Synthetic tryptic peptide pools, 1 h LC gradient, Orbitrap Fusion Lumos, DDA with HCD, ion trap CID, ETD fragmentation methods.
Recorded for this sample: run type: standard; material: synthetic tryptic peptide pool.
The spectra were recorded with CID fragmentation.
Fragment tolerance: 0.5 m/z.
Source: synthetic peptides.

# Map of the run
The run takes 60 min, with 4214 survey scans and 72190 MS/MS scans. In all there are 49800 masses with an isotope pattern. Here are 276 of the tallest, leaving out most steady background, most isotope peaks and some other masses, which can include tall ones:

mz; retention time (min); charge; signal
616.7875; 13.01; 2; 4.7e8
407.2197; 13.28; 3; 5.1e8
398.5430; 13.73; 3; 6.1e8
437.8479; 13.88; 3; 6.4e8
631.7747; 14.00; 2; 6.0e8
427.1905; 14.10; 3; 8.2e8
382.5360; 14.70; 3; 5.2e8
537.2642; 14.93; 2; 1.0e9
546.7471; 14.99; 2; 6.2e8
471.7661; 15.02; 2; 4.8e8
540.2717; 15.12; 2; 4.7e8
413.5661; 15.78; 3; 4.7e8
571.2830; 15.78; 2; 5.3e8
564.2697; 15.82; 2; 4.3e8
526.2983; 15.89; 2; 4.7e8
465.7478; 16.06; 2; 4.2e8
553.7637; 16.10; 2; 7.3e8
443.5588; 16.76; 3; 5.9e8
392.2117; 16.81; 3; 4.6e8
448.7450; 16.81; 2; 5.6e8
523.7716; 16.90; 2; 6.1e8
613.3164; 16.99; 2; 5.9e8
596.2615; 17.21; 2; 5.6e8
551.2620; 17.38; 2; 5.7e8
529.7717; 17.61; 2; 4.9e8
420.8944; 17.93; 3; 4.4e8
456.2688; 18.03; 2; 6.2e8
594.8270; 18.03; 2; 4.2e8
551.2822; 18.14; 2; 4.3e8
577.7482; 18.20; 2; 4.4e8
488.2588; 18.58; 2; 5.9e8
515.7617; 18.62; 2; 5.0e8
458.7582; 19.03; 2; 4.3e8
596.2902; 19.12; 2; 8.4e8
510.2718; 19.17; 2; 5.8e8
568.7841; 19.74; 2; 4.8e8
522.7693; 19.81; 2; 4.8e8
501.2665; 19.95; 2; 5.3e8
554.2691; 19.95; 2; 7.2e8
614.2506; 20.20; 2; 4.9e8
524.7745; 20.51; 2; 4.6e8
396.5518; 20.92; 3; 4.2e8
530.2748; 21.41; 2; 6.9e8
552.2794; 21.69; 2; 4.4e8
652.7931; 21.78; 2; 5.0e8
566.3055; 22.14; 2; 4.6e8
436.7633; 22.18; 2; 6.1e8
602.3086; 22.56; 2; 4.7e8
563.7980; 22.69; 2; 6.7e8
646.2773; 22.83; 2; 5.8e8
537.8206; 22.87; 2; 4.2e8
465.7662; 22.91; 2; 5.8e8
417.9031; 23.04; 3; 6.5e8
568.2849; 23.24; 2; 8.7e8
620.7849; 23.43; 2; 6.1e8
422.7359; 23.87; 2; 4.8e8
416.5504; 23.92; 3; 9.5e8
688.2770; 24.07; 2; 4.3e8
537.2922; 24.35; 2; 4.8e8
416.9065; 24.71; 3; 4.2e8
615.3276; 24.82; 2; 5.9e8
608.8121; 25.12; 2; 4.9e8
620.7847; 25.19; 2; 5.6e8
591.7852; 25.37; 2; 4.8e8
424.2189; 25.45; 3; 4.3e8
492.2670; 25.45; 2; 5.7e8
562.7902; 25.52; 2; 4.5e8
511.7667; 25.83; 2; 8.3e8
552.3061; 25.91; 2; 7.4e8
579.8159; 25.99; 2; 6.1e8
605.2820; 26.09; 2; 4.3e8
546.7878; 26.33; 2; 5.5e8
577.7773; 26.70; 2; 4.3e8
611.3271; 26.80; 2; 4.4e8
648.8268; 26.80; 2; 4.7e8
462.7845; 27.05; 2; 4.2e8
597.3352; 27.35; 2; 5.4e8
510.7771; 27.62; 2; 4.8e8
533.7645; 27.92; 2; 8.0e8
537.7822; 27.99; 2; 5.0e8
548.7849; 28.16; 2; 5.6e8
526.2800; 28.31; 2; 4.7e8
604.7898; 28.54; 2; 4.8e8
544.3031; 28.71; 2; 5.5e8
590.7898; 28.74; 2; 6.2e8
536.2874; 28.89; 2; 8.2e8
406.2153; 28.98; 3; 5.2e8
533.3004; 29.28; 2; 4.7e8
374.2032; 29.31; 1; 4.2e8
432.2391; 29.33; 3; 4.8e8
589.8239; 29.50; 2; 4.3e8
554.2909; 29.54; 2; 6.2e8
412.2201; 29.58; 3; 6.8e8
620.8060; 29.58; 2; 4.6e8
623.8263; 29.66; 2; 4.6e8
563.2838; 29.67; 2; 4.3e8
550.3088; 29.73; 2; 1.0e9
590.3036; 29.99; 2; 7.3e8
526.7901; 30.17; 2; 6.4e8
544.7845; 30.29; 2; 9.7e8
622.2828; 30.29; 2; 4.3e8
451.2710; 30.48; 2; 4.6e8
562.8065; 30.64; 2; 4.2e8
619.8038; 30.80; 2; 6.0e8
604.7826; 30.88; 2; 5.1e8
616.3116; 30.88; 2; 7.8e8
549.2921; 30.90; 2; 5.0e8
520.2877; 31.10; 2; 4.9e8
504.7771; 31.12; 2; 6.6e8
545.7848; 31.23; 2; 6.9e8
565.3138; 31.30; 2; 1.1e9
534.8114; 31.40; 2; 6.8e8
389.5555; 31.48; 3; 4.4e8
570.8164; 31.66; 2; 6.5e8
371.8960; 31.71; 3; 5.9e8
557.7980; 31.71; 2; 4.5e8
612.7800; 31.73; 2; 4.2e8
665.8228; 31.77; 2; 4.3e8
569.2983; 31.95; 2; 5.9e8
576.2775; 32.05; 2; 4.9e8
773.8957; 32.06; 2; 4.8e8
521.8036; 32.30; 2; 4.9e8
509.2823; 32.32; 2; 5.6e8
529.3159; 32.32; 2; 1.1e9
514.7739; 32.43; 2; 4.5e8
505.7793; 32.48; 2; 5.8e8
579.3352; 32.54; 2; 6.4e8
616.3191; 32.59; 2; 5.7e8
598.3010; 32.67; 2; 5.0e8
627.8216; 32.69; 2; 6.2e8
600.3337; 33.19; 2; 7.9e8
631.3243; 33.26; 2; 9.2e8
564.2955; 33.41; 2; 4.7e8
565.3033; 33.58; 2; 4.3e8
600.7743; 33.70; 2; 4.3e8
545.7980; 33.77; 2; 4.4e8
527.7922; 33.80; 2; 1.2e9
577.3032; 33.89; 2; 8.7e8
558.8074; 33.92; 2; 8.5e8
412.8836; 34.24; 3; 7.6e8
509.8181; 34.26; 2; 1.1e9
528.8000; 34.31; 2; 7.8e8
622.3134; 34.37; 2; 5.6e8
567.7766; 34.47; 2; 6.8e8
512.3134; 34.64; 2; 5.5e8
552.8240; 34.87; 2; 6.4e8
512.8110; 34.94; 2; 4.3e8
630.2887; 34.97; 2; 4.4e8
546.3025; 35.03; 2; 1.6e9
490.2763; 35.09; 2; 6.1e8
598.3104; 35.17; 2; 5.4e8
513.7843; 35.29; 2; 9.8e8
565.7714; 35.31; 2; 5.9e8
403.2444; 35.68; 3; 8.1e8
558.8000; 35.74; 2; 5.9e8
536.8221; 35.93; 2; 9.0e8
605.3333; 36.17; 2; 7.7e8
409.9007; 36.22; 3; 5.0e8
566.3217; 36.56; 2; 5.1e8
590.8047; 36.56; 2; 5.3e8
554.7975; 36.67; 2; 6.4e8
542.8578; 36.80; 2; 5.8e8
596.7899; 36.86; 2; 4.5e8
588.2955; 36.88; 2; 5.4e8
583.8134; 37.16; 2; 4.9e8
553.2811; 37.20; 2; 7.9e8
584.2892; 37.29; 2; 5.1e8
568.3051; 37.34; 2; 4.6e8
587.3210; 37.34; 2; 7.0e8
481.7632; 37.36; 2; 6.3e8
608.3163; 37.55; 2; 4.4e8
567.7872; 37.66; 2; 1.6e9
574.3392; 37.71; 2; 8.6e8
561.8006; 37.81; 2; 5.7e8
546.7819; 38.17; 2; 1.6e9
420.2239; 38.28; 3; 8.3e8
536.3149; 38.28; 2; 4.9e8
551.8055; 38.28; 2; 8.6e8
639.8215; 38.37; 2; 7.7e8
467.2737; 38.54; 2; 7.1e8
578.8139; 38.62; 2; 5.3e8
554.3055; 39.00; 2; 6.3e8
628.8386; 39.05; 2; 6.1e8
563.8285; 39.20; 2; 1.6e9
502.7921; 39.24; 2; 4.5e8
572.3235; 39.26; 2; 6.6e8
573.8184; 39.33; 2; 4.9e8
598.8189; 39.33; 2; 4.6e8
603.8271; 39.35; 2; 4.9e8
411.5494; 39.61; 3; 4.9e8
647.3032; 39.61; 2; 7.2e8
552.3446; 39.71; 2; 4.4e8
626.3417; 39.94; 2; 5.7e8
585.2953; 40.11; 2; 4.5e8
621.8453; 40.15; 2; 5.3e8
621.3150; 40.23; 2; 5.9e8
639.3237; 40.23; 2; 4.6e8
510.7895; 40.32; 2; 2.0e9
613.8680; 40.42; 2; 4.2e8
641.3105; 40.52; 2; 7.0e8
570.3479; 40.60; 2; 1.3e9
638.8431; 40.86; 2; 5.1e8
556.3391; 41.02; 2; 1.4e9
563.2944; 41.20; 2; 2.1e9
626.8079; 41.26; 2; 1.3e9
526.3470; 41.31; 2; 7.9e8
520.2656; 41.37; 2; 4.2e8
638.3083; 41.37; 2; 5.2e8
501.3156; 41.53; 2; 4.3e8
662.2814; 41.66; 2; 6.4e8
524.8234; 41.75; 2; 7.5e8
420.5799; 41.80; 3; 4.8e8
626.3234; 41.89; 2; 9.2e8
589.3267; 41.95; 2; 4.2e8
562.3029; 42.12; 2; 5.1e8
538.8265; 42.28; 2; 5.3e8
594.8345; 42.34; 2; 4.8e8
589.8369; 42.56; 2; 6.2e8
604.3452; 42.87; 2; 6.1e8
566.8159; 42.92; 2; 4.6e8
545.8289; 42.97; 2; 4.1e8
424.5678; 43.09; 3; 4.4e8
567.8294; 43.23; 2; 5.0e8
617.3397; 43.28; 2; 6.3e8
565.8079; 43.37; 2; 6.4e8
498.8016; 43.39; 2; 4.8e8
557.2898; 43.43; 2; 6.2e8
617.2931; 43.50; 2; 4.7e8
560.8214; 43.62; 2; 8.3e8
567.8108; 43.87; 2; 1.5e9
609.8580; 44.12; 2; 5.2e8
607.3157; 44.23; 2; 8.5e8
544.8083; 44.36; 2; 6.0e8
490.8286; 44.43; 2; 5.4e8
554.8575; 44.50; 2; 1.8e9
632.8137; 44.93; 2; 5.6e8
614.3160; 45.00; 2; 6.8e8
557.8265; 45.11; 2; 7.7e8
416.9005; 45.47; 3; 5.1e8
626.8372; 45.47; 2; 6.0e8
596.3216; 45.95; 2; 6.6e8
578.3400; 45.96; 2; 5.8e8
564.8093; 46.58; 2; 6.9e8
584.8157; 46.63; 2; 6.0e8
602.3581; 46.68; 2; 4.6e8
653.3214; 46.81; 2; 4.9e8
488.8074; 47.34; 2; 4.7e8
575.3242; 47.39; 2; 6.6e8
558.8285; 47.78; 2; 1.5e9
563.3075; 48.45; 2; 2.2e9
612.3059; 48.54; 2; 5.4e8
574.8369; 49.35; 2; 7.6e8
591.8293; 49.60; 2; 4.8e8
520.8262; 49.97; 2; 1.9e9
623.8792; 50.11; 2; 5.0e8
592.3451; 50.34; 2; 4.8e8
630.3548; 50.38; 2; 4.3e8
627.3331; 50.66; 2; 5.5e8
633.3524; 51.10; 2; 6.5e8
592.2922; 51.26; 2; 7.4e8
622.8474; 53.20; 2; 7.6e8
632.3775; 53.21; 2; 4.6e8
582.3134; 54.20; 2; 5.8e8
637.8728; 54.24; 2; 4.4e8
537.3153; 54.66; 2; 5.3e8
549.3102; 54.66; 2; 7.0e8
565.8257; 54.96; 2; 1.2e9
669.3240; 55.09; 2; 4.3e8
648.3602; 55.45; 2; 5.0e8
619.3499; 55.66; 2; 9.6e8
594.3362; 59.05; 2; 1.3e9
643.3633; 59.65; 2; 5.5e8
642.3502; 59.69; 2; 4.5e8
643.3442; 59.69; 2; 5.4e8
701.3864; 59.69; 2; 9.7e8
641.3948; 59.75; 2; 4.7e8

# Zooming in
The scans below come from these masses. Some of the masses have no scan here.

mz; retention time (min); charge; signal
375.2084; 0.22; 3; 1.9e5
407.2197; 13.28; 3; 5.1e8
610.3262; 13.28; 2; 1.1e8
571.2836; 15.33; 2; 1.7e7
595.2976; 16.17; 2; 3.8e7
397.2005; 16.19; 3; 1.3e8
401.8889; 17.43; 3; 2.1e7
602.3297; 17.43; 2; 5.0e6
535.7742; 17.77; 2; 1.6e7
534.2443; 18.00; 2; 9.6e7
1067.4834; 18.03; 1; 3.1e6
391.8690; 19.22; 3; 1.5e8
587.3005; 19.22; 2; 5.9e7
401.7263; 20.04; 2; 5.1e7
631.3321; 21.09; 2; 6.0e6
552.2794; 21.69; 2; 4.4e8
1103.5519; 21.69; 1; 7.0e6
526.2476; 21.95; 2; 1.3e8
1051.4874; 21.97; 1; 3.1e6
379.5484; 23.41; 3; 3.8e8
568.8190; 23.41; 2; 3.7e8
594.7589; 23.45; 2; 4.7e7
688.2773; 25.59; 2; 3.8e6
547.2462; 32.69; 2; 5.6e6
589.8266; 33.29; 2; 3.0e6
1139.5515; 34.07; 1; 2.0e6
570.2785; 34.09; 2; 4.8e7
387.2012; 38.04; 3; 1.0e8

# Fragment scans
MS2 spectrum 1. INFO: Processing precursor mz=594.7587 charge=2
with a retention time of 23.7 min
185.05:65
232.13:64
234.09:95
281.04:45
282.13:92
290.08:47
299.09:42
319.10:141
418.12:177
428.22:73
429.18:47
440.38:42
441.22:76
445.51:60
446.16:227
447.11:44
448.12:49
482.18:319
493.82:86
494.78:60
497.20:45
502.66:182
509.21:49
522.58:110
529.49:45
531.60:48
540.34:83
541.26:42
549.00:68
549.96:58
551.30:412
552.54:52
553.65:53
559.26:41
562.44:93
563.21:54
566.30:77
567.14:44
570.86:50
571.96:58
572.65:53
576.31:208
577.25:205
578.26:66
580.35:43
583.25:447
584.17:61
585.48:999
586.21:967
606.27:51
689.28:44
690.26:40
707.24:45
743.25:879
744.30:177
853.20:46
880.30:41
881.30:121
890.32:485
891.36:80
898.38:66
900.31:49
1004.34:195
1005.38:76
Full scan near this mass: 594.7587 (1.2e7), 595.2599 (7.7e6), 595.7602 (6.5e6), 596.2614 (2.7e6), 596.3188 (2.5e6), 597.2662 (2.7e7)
Match: SPNFC(+57.02)TYSGR
Confidence in the match: 99%
Labelled peaks: 185.05 [b2+], 232.13 [y2+], 281.04 [b3-H2O+], 282.13 [b3-NH3+], 299.09 [b3+], 319.10 [y3+], 418.12 [a4+], 428.22 [b4-H2O+], 446.16 [b4+], 447.11 [b4+ iso1], 482.18 [y4+], 493.82 [y8-H2O++], 502.66 [y8++], 551.30 [y9++], 566.30 [y5-NH3+], 583.25 [y5+], 584.17 [y5+ iso1], 585.48 [parent-H2O++], 606.27 [b5+], 689.28 [b6-H2O+], 707.24 [b6+], 743.25 [y6+], 744.30 [y6+ iso1], 853.20 [b7-NH3+], 890.32 [y7+], 891.36 [y7+ iso1], 1004.34 [y8+], 1005.38 [y8+ iso1]

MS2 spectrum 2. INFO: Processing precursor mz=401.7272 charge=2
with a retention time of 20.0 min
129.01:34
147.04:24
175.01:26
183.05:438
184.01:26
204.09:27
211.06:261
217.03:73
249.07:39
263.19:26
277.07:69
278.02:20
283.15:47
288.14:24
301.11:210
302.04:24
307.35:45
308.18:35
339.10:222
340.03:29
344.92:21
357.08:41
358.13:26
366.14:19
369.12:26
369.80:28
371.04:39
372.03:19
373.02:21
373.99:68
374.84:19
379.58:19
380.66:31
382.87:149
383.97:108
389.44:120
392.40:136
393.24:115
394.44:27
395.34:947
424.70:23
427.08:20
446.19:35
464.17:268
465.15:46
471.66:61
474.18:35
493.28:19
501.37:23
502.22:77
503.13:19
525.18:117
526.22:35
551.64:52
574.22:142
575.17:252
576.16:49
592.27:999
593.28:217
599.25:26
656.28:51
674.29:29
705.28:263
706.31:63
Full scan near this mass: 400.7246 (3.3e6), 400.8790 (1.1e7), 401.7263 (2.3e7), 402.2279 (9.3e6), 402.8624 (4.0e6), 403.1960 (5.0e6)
Match: PLQYPGK
Confidence in the match: 99%
Labelled peaks: 129.01 [y1-H2O+], 147.04 [y1+], 183.05 [a2+], 204.09 [y2+], 211.06 [b2+], 283.15 [y3-H2O+], 301.11 [y3+], 339.10 [b3+], 446.19 [y4-H2O+], 464.17 [y4+], 465.15 [y4+ iso1], 474.18 [a4+], 502.22 [b4+], 503.13 [b4+ iso1], 574.22 [y5-H2O+], 575.17 [y5-NH3+], 576.16 [y5-NH3+ iso1], 592.27 [y5+], 593.28 [y5+ iso1], 599.25 [b5+], 656.28 [b6+], 705.28 [y6+], 706.31 [y6+ iso1]

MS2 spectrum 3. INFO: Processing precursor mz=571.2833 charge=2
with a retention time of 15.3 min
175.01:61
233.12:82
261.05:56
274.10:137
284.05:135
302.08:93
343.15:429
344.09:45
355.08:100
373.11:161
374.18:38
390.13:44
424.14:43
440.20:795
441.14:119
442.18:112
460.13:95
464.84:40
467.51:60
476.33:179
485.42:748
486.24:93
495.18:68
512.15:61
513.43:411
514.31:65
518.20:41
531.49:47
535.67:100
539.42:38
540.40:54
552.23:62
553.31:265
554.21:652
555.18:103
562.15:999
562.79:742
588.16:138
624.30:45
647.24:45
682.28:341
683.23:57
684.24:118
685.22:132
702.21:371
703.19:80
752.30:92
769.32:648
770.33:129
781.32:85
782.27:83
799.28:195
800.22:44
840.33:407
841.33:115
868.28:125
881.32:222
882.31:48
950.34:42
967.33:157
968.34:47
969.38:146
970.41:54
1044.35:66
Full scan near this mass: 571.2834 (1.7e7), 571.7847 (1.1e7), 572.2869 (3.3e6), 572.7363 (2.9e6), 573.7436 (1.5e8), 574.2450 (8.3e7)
Match: EAAVAGEGPSPR selected as M+1
Confidence in the match: 70%
Labelled peaks: 175.01 [y1+], 343.15 [a4+], 424.14 [b5-H2O+], 495.18 [y5-H2O+], 513.43 [y5+], 514.31 [y5+ iso1], 562.15 [parent-H2O++], 624.30 [y6-H2O+], 685.22 [b8+], 752.30 [y8-H2O+]

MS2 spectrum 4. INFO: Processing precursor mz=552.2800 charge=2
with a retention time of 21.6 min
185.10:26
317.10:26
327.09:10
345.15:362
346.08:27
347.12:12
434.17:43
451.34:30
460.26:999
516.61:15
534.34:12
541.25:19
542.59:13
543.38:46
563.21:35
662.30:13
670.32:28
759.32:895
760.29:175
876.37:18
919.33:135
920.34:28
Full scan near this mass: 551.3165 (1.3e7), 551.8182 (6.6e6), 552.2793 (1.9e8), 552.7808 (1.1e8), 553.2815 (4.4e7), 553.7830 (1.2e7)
Match: ALC(+57.02)PVESATR
Confidence in the match: 99%
Labelled peaks: 185.10 [b2+], 317.10 [a3+], 327.09 [b3-H2O+], 345.15 [b3+], 347.12 [y3+], 434.17 [y4+], 451.34 [y8-H2O++], 460.26 [y8++], 541.25 [b5+], 543.38 [parent-H2O++], 563.21 [y5+], 662.30 [y6+], 670.32 [b6+], 759.32 [y7+], 760.29 [y7+ iso1], 919.33 [y8+], 920.34 [y8+ iso1]

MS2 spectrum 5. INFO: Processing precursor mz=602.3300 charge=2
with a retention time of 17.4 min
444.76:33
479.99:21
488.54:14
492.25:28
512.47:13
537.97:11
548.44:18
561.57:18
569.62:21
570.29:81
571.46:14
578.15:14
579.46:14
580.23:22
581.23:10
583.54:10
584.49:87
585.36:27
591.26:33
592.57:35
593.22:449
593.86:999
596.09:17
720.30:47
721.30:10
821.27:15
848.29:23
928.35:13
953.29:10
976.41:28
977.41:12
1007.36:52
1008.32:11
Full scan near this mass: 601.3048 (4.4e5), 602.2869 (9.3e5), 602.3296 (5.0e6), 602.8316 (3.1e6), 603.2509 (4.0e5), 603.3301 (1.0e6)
Match: QVQKEVSVMR
Confidence in the match: 99%
Labelled peaks: 492.25 [y4+], 591.26 [y5+], 593.22 [parent-H2O++], 720.30 [y6+], 721.30 [y6+ iso1], 848.29 [y7+], 976.41 [y8+], 977.41 [y8+ iso1]

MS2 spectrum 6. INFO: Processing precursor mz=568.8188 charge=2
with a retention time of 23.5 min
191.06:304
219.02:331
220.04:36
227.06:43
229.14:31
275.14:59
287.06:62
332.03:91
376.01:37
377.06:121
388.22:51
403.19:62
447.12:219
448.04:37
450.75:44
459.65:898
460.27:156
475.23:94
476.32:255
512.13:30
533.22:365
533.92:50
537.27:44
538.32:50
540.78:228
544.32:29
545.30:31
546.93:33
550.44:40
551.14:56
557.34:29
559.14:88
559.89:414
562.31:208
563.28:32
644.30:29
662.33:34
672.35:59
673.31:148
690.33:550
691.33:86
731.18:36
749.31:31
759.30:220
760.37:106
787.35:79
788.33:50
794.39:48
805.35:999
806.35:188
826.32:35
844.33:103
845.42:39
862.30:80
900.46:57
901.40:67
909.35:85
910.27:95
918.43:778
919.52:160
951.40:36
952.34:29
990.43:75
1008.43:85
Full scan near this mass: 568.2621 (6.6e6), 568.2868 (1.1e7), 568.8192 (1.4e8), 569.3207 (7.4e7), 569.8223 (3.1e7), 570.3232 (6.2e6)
Match: AFIDQSSLKK
Confidence in the match: 99%
Labelled peaks: 191.06 [a2+], 219.02 [b2+], 275.14 [y2+], 332.03 [b3+], 388.22 [y3+], 403.19 [y7++], 447.12 [b4+], 448.04 [b4+ iso1], 459.65 [y8++], 475.23 [y4+], 533.22 [y9++], 544.32 [y5-H2O+], 545.30 [y5-NH3+], 559.89 [parent-H2O++], 562.31 [y5+], 563.28 [y5+ iso1], 644.30 [b6-H2O+], 662.33 [b6+], 672.35 [y6-H2O+], 673.31 [y6-NH3+], 690.33 [y6+], 691.33 [y6+ iso1], 731.18 [b7-H2O+], 749.31 [b7+], 787.35 [y7-H2O+], 805.35 [y7+], 806.35 [y7+ iso1], 844.33 [b8-H2O+], 862.30 [b8+], 900.46 [y8-H2O+], 901.40 [y8-NH3+], 918.43 [y8+], 919.52 [y8+ iso1], 990.43 [b9+]

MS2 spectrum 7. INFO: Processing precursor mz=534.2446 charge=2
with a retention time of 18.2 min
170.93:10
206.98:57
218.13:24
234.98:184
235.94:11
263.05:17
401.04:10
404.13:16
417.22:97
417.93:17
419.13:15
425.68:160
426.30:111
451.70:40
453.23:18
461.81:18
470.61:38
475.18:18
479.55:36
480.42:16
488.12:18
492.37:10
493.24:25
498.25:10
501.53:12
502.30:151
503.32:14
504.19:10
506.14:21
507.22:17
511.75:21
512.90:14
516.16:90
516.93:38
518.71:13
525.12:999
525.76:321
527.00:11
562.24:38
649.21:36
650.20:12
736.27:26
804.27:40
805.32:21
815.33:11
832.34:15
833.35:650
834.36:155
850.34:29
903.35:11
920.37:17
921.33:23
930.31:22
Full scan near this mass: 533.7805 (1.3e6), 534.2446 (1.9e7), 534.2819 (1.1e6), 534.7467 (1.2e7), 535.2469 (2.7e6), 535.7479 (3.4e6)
Match: M(+15.99)SPSSSAWAK
Confidence in the match: 99%
Labelled peaks: 206.98 [a2+], 218.13 [y2+], 234.98 [b2+], 417.22 [y8++], 451.70 [y9-H2O++], 506.14 [b5+], 525.12 [parent-H2O++], 562.24 [y5+], 649.21 [y6+], 650.20 [y6+ iso1], 736.27 [y7+], 833.35 [y8+], 834.36 [y8+ iso1], 850.34 [b8+], 921.33 [b9+]

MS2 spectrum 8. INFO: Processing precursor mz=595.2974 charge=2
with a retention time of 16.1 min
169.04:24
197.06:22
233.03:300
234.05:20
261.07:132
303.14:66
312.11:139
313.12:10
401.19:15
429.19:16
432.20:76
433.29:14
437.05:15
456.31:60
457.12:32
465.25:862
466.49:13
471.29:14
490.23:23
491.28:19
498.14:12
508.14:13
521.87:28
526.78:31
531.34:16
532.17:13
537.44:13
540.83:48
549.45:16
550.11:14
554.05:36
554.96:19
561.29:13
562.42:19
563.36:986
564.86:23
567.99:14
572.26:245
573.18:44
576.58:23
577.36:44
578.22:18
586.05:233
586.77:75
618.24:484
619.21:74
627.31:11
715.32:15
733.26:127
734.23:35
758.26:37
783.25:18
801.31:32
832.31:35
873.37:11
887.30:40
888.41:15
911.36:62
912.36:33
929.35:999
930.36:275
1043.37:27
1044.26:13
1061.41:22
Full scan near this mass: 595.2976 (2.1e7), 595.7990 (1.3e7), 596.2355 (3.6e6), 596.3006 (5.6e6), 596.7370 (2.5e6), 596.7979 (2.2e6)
Match: M(+15.99)LPVDGEERK
Confidence in the match: 99%
Labelled peaks: 233.03 [a2+], 261.07 [b2+], 303.14 [y2+], 432.20 [y3+], 433.29 [y3+ iso1], 465.25 [y8++], 521.87 [y9++], 572.26 [b5+], 573.18 [b5+ iso1], 586.05 [parent-H2O++], 618.24 [y5+], 619.21 [y5+ iso1], 733.26 [y6+], 734.23 [y6+ iso1], 758.26 [b7+], 832.31 [y7+], 887.30 [b8+], 888.41 [b8+ iso1], 911.36 [y8-H2O+], 929.35 [y8+], 930.36 [y8+ iso1], 1043.37 [b9+], 1044.26 [b9+ iso1]

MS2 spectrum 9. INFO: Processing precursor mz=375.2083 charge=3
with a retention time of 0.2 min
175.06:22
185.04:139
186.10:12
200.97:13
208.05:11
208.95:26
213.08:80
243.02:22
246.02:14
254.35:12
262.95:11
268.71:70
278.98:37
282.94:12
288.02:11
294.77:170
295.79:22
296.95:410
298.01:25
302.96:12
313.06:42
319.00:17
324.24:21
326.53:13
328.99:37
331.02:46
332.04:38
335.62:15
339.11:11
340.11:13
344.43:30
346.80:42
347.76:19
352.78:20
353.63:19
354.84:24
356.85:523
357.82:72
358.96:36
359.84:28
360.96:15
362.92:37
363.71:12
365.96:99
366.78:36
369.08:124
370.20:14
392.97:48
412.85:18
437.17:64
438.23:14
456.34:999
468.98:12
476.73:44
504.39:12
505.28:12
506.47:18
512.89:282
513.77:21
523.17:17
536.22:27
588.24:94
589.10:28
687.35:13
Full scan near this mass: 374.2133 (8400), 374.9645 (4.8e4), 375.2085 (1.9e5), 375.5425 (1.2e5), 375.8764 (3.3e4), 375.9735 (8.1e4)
Match: VISHVPENTK
Confidence in the match: 99%
Labelled peaks: 185.04 [a2+], 213.08 [b2+], 268.71 [b5++], 294.77 [y5++], 369.08 [parent-H2O+++], 437.17 [b4+], 438.23 [b4+ iso1], 456.34 [y8++], 512.89 [y9++], 536.22 [b5+], 588.24 [y5+], 589.10 [y5+ iso1]

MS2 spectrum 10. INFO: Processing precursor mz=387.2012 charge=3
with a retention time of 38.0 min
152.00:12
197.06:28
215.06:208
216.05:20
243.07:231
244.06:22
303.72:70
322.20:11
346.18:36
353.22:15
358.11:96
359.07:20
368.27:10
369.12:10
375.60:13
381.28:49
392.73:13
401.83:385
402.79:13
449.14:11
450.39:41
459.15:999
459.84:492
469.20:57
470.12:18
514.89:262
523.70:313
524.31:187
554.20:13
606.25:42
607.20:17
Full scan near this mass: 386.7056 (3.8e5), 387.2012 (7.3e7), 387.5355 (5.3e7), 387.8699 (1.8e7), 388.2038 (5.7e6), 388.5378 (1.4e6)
Match: (-17.03)-QMNLTTGKQR
Confidence in the match: 65%
Labelled peaks: 215.06 [a2+], 243.07 [b2+], 346.18 [y6++], 381.28 [parent-H2O+++], 450.39 [y8-H2O++], 459.15 [y8++]

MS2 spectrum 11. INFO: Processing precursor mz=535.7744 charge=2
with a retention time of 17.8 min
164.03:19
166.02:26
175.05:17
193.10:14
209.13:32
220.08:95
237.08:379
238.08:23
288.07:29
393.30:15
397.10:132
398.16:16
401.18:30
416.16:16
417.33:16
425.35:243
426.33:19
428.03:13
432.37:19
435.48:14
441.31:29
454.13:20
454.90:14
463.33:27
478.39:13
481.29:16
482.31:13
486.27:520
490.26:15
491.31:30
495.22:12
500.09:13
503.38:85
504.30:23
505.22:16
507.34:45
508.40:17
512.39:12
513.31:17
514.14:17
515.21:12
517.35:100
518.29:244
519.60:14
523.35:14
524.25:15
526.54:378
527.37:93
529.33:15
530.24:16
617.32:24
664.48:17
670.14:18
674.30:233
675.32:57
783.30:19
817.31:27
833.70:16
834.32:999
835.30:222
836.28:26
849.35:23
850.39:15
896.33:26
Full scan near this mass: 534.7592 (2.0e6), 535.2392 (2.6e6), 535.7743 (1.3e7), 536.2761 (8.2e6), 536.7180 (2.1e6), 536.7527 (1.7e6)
Match: VHC(+57.02)GSEILR
Confidence in the match: 99%
Labelled peaks: 209.13 [a2+], 220.08 [b2-NH3+], 237.08 [b2+], 288.07 [y2+], 397.10 [b3+], 398.16 [b3+ iso1], 401.18 [y3+], 454.13 [b4+], 486.27 [y8++], 526.54 [parent-H2O++], 617.32 [y5+], 674.30 [y6+], 675.32 [y6+ iso1], 817.31 [y7-NH3+], 834.32 [y7+], 835.30 [y7+ iso1], 896.33 [b8+]

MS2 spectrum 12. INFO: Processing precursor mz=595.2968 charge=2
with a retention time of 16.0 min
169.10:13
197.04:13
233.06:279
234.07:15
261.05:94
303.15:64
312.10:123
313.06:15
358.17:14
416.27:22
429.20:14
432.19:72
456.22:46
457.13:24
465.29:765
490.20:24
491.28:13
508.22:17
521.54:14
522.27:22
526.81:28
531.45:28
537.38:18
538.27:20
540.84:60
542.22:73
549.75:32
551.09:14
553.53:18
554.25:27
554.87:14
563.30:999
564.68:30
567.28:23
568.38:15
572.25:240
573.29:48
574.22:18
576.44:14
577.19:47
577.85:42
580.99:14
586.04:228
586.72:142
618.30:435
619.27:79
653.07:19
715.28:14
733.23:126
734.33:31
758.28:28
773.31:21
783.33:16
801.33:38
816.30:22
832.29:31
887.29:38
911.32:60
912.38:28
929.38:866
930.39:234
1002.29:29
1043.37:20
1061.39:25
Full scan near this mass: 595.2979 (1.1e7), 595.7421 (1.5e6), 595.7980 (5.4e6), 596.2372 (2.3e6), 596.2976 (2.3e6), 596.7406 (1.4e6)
The same precursor as scan 8 and at about the same time. Recurring here: scan 8's b9+, y2+, y3+, y5+, y6+, y7+, y8+ and y8++.
Match: M(+15.99)LPVDGEERK
Confidence in the match: 99%
Labelled peaks: 233.06 [a2+], 261.05 [b2+], 303.15 [y2+], 432.19 [y3+], 465.29 [y8++], 554.25 [b5-H2O+], 572.25 [b5+], 573.29 [b5+ iso1], 586.04 [parent-H2O++], 618.30 [y5+], 619.27 [y5+ iso1], 733.23 [y6+], 734.33 [y6+ iso1], 758.28 [b7+], 832.29 [y7+], 887.29 [b8+], 911.32 [y8-H2O+], 929.38 [y8+], 930.39 [y8+ iso1], 1043.37 [b9+]

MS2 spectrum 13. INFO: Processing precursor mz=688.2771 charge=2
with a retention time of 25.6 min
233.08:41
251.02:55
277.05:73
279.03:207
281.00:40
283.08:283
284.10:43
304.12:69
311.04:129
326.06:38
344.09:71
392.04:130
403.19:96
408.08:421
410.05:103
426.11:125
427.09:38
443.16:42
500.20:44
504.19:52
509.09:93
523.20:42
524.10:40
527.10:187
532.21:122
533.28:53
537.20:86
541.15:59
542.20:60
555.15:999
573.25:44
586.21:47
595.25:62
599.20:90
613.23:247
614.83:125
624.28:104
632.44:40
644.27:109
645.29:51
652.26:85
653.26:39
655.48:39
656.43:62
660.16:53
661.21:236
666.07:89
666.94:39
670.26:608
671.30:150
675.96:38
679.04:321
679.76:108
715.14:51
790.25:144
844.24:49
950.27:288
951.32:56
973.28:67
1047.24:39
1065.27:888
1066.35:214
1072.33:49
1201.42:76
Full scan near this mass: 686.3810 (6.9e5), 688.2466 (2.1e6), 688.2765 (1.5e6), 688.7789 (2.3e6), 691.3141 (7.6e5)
Match: FYDC(+57.02)EEEVER
Confidence in the match: 99%
Labelled peaks: 283.08 [a2+], 304.12 [y2+], 311.04 [b2+], 403.19 [y3+], 408.08 [b3-H2O+], 426.11 [b3+], 427.09 [b3+ iso1], 532.21 [y4+], 586.21 [b4+], 614.83 [y9++], 644.27 [y5-NH3+], 645.29 [y5-NH3+ iso1], 661.21 [y5+], 679.04 [parent-H2O++], 715.14 [b5+], 790.25 [y6+], 844.24 [b6+], 950.27 [y7+], 951.32 [y7+ iso1], 973.28 [b7+], 1047.24 [y8-H2O+], 1065.27 [y8+], 1066.35 [y8+ iso1], 1072.33 [b8+], 1201.42 [b9+]

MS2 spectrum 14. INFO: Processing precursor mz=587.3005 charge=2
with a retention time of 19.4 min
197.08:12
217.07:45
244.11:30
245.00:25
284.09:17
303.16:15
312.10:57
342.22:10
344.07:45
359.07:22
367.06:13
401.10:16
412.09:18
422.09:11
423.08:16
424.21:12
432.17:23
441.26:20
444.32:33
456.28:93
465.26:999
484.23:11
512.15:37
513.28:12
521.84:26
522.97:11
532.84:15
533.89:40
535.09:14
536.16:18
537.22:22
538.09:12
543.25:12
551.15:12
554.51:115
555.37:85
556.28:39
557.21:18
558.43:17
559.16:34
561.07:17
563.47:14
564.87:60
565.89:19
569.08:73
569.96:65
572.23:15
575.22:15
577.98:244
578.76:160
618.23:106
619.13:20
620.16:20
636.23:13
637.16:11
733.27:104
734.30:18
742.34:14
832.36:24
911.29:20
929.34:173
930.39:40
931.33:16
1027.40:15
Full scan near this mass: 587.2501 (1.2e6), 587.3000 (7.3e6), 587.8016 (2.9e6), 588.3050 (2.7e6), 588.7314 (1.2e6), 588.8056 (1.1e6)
Compared with scan 12, the neutral mass is about 15.99 Da lighter. The peaks in common include that scan's y3+, y5+, y6+, y7+, y8+ and y8++.
Match: MLPVDGEERK
Confidence in the match: 99%
Labelled peaks: 217.07 [a2+], 432.17 [y3+], 456.28 [y8-H2O++], 465.26 [y8++], 521.84 [y9++], 577.98 [parent-H2O++], 618.23 [y5+], 619.13 [y5+ iso1], 733.27 [y6+], 734.30 [y6+ iso1], 832.36 [y7+], 929.34 [y8+], 930.39 [y8+ iso1]

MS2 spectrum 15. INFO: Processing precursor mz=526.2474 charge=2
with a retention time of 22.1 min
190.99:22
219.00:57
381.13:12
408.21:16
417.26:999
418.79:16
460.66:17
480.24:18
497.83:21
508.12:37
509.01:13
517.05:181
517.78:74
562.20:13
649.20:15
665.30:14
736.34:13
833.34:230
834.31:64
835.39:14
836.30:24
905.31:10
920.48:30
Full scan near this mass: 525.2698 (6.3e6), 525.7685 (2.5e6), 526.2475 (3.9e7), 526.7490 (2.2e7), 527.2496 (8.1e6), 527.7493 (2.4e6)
Relative to scan 7, this peptide measures about 15.99 Da lighter. Shared peaks include that scan's y8+ and y8++. Shifted by that mass: scan 7's b2+ to 219.00, b8+ to 834.31, b9+ to 905.31.
Match: MSPSSSAWAK
Confidence in the match: 99%
Labelled peaks: 190.99 [a2+], 219.00 [b2+], 417.26 [y8++], 517.05 [parent-H2O++], 833.34 [y8+], 834.31 [b8+], 835.39 [b8+ iso1], 905.31 [b9+], 920.48 [y9+]

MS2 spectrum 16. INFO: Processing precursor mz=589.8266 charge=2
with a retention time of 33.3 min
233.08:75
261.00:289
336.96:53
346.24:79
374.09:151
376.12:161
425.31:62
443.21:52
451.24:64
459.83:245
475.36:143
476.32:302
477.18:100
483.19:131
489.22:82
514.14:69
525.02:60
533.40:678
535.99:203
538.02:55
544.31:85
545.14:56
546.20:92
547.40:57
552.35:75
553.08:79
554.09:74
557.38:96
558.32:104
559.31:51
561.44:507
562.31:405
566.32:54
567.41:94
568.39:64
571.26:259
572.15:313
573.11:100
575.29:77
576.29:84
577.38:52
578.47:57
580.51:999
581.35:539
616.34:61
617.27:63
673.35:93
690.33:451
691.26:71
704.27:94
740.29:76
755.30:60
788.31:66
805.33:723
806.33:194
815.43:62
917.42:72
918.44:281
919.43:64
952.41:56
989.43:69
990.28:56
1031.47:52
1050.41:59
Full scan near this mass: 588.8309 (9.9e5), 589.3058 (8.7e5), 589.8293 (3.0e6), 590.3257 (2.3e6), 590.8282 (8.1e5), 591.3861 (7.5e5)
Against scan 6, this peptide measures about 42.02 Da heavier. The peaks in common include scan 6's y4+, y5+, y6+, y7+, y8+, y8++ and y9++. Moved by the same mass: that scan's b2+ to 261.00, b3+ to 374.09, b4+ to 489.22, b6+ to 704.27.
Match: (+42.01)-AFIDQSSLKK
Confidence in the match: 85%
Labelled peaks: 233.08 [a2+], 261.00 [b2+], 374.09 [b3+], 459.83 [y8++], 475.36 [y4+], 489.22 [b4+], 533.40 [y9++], 544.31 [y5-H2O+], 562.31 [y5+], 580.51 [parent-H2O++], 617.27 [b5+], 673.35 [y6-NH3+], 690.33 [y6+], 691.26 [y6+ iso1], 704.27 [b6+], 788.31 [y7-NH3+], 805.33 [y7+], 806.33 [y7+ iso1], 918.44 [y8+], 919.43 [y8+ iso1]

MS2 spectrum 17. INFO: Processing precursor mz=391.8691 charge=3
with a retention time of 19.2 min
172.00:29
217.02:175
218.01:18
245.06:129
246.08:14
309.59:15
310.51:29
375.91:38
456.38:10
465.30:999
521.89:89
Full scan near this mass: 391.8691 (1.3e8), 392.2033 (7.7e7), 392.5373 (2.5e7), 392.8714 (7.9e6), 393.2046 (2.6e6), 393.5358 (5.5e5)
Compared with scan 8, the neutral mass is about 15.99 Da lighter. The peaks in common include that scan's y8++ and y9++. Shifted by that mass: that scan's b2+ to 245.06.
Match: MLPVDGEERK
Confidence in the match: 90%
Labelled peaks: 217.02 [a2+ or y3++], 245.06 [b2+], 310.51 [y8+++], 465.30 [y8++], 521.89 [y9++]

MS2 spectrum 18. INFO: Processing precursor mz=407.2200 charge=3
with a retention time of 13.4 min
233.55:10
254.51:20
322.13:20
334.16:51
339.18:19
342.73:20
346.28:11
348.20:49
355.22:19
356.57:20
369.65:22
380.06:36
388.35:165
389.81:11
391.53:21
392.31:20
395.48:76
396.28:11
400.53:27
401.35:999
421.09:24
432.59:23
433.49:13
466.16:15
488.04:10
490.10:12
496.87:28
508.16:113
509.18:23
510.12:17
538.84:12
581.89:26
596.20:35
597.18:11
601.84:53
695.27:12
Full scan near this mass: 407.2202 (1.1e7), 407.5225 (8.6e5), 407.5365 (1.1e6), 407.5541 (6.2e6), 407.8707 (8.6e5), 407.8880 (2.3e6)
Match: QVQKEVSVM(+15.99)R
Confidence in the match: 99%
Labelled peaks: 322.13 [y2+], 356.57 [b6++], 401.35 [parent-H2O+++], 421.09 [y3+], 432.59 [y7++], 496.87 [y8++], 508.16 [y4+], 509.18 [y4+ iso1]

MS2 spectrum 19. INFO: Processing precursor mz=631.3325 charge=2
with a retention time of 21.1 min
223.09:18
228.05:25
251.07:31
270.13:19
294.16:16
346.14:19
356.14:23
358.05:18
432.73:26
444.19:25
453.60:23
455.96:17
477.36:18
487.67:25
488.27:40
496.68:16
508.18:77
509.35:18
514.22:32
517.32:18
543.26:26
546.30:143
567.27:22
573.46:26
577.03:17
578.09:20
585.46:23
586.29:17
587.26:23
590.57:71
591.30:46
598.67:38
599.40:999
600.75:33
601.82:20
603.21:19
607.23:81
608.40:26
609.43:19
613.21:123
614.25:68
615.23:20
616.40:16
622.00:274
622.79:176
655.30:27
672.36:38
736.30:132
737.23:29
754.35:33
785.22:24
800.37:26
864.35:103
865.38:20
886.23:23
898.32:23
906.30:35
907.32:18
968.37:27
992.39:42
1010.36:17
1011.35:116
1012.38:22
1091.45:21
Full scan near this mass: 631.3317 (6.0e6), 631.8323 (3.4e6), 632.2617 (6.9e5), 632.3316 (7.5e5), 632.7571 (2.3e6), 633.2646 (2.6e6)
Match: (+42.01)-QVQKEVSVM(+15.99)R
Confidence in the match: 85%
Labelled peaks: 432.73 [y7++], 546.30 [y9++], 607.23 [y5+], 608.40 [y5+ iso1], 622.00 [parent-H2O++], 655.30 [b5+], 736.30 [y6+], 754.35 [b6+], 864.35 [y7+], 865.38 [y7+ iso1], 992.39 [y8+], 1091.45 [y9+]

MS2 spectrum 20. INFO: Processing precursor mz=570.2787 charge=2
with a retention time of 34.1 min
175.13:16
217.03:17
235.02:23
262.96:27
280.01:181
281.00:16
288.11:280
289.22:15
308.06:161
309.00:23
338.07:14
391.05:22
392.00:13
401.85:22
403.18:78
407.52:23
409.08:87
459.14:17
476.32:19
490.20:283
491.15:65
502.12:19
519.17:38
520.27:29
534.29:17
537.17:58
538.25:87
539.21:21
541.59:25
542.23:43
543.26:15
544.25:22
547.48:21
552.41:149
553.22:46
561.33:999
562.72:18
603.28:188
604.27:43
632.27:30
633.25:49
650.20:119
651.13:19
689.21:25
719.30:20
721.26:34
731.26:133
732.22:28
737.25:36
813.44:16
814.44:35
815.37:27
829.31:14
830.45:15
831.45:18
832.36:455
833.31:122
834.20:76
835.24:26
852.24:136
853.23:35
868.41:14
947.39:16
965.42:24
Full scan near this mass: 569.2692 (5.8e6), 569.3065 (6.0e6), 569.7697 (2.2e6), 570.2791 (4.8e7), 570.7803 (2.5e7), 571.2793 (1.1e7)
Match: C(+57.02)FTQLSDLR
Confidence in the match: 99%
Labelled peaks: 280.01 [a2+], 288.11 [y2+], 308.06 [b2+], 391.05 [b3-H2O+], 403.18 [y3+], 409.08 [b3+], 490.20 [y4+], 491.15 [y4+ iso1], 519.17 [b4-H2O+], 537.17 [b4+], 561.33 [parent-H2O++], 603.28 [y5+], 604.27 [y5+ iso1], 632.27 [b5-H2O+], 633.25 [b5-NH3+], 650.20 [b5+], 651.13 [b5+ iso1], 731.26 [y6+], 732.22 [y6+ iso1], 737.25 [b6+], 814.44 [y7-H2O+], 832.36 [y7+], 833.31 [y7+ iso1], 852.24 [b7+], 853.23 [b7+ iso1], 965.42 [b8+]

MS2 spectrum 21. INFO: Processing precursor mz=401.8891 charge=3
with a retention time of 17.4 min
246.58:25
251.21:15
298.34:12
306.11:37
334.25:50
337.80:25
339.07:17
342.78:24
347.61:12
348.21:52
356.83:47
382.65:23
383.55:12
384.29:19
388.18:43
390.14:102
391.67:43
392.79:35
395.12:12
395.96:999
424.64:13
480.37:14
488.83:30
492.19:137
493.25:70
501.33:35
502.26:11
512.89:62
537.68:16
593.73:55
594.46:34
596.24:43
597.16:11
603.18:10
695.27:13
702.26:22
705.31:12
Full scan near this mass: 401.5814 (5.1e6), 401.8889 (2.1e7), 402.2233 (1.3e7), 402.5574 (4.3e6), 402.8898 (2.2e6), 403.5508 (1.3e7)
Against scan 18, this peptide measures about 15.99 Da lighter. The peaks in common include that scan's b6++. Moved by the same mass, divided by the ion's charge: that scan's y2+ to 306.11, y4+ to 492.19, y8++ to 488.83.
Match: QVQKEVSVMR
Confidence in the match: 90%
Labelled peaks: 306.11 [y2+], 356.83 [b6++], 388.18 [y3-NH3+], 395.96 [parent-H2O+++], 488.83 [y8++], 492.19 [y4+]

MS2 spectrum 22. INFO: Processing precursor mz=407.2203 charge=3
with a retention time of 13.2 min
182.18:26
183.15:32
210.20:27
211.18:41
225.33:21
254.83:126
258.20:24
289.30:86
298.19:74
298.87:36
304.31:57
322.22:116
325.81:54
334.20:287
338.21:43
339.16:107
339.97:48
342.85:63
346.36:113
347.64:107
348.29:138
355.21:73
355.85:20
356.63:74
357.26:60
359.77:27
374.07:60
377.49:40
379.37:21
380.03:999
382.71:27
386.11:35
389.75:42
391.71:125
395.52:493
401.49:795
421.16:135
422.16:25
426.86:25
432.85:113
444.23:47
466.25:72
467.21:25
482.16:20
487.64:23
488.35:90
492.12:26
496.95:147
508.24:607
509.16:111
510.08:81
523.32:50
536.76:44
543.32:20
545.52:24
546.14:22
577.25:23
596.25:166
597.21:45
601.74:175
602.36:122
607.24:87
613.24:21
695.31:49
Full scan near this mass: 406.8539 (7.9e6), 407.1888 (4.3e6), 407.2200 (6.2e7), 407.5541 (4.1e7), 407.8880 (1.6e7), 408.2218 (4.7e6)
Same precursor as scan 18 and at about the same time. Recurring here: that scan's y2+, y3+, y4+, y7++ and y8++.
Match: QVQKEVSVM(+15.99)R
Confidence in the match: 99%
Labelled peaks: 254.83 [y4++], 322.22 [y2+], 339.16 [b3-NH3+], 347.64 [b6-H2O++], 401.49 [parent-H2O+++], 421.16 [y3+], 422.16 [y3+ iso1], 432.85 [y7++], 496.95 [y8++], 508.24 [y4+], 509.16 [y4+ iso1], 607.24 [y5+], 613.24 [b5+]

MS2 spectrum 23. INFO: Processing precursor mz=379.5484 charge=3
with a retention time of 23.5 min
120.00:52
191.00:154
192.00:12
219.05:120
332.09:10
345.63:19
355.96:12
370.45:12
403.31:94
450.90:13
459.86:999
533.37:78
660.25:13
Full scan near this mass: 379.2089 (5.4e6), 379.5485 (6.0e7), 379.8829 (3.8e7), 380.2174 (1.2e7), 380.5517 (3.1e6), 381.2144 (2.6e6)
Same neutral mass as scan 6, at another charge and at about the same time. Recurring here: scan 6's b2+, y7++, y8++ and y9++.
Match: AFIDQSSLKK
Confidence in the match: 90%
Labelled peaks: 120.00 [imm. F], 191.00 [a2+], 219.05 [b2+], 403.31 [y7++], 459.86 [y8++], 533.37 [y9++]

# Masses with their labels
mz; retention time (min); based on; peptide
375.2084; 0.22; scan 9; VISHVPENTK
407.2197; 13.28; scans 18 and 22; QVQKEVSVM(+15.99)R
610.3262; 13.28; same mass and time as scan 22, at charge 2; QVQKEVSVM(+15.99)R
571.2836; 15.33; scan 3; EAAVAGEGPSPR selected as M+1 (uncertain)
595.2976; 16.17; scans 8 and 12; M(+15.99)LPVDGEERK
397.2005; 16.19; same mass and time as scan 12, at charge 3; M(+15.99)LPVDGEERK
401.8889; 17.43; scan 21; QVQKEVSVMR
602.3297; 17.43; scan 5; QVQKEVSVMR
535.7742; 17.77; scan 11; VHC(+57.02)GSEILR
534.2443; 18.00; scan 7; M(+15.99)SPSSSAWAK
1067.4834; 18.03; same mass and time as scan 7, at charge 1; M(+15.99)SPSSSAWAK
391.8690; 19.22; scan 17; MLPVDGEERK
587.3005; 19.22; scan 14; MLPVDGEERK
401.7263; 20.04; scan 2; PLQYPGK
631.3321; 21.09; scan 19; (+42.01)-QVQKEVSVM(+15.99)R
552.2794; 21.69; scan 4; ALC(+57.02)PVESATR
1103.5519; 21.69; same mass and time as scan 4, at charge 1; ALC(+57.02)PVESATR
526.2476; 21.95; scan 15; MSPSSSAWAK
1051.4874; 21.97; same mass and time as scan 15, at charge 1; MSPSSSAWAK
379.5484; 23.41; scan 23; AFIDQSSLKK
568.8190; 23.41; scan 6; AFIDQSSLKK
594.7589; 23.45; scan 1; SPNFC(+57.02)TYSGR
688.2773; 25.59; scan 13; FYDC(+57.02)EEEVER
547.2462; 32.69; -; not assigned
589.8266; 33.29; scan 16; (+42.01)-AFIDQSSLKK
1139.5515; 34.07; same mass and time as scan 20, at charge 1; C(+57.02)FTQLSDLR
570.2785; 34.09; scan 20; C(+57.02)FTQLSDLR
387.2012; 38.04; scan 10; (-17.03)-QMNLTTGKQR (uncertain)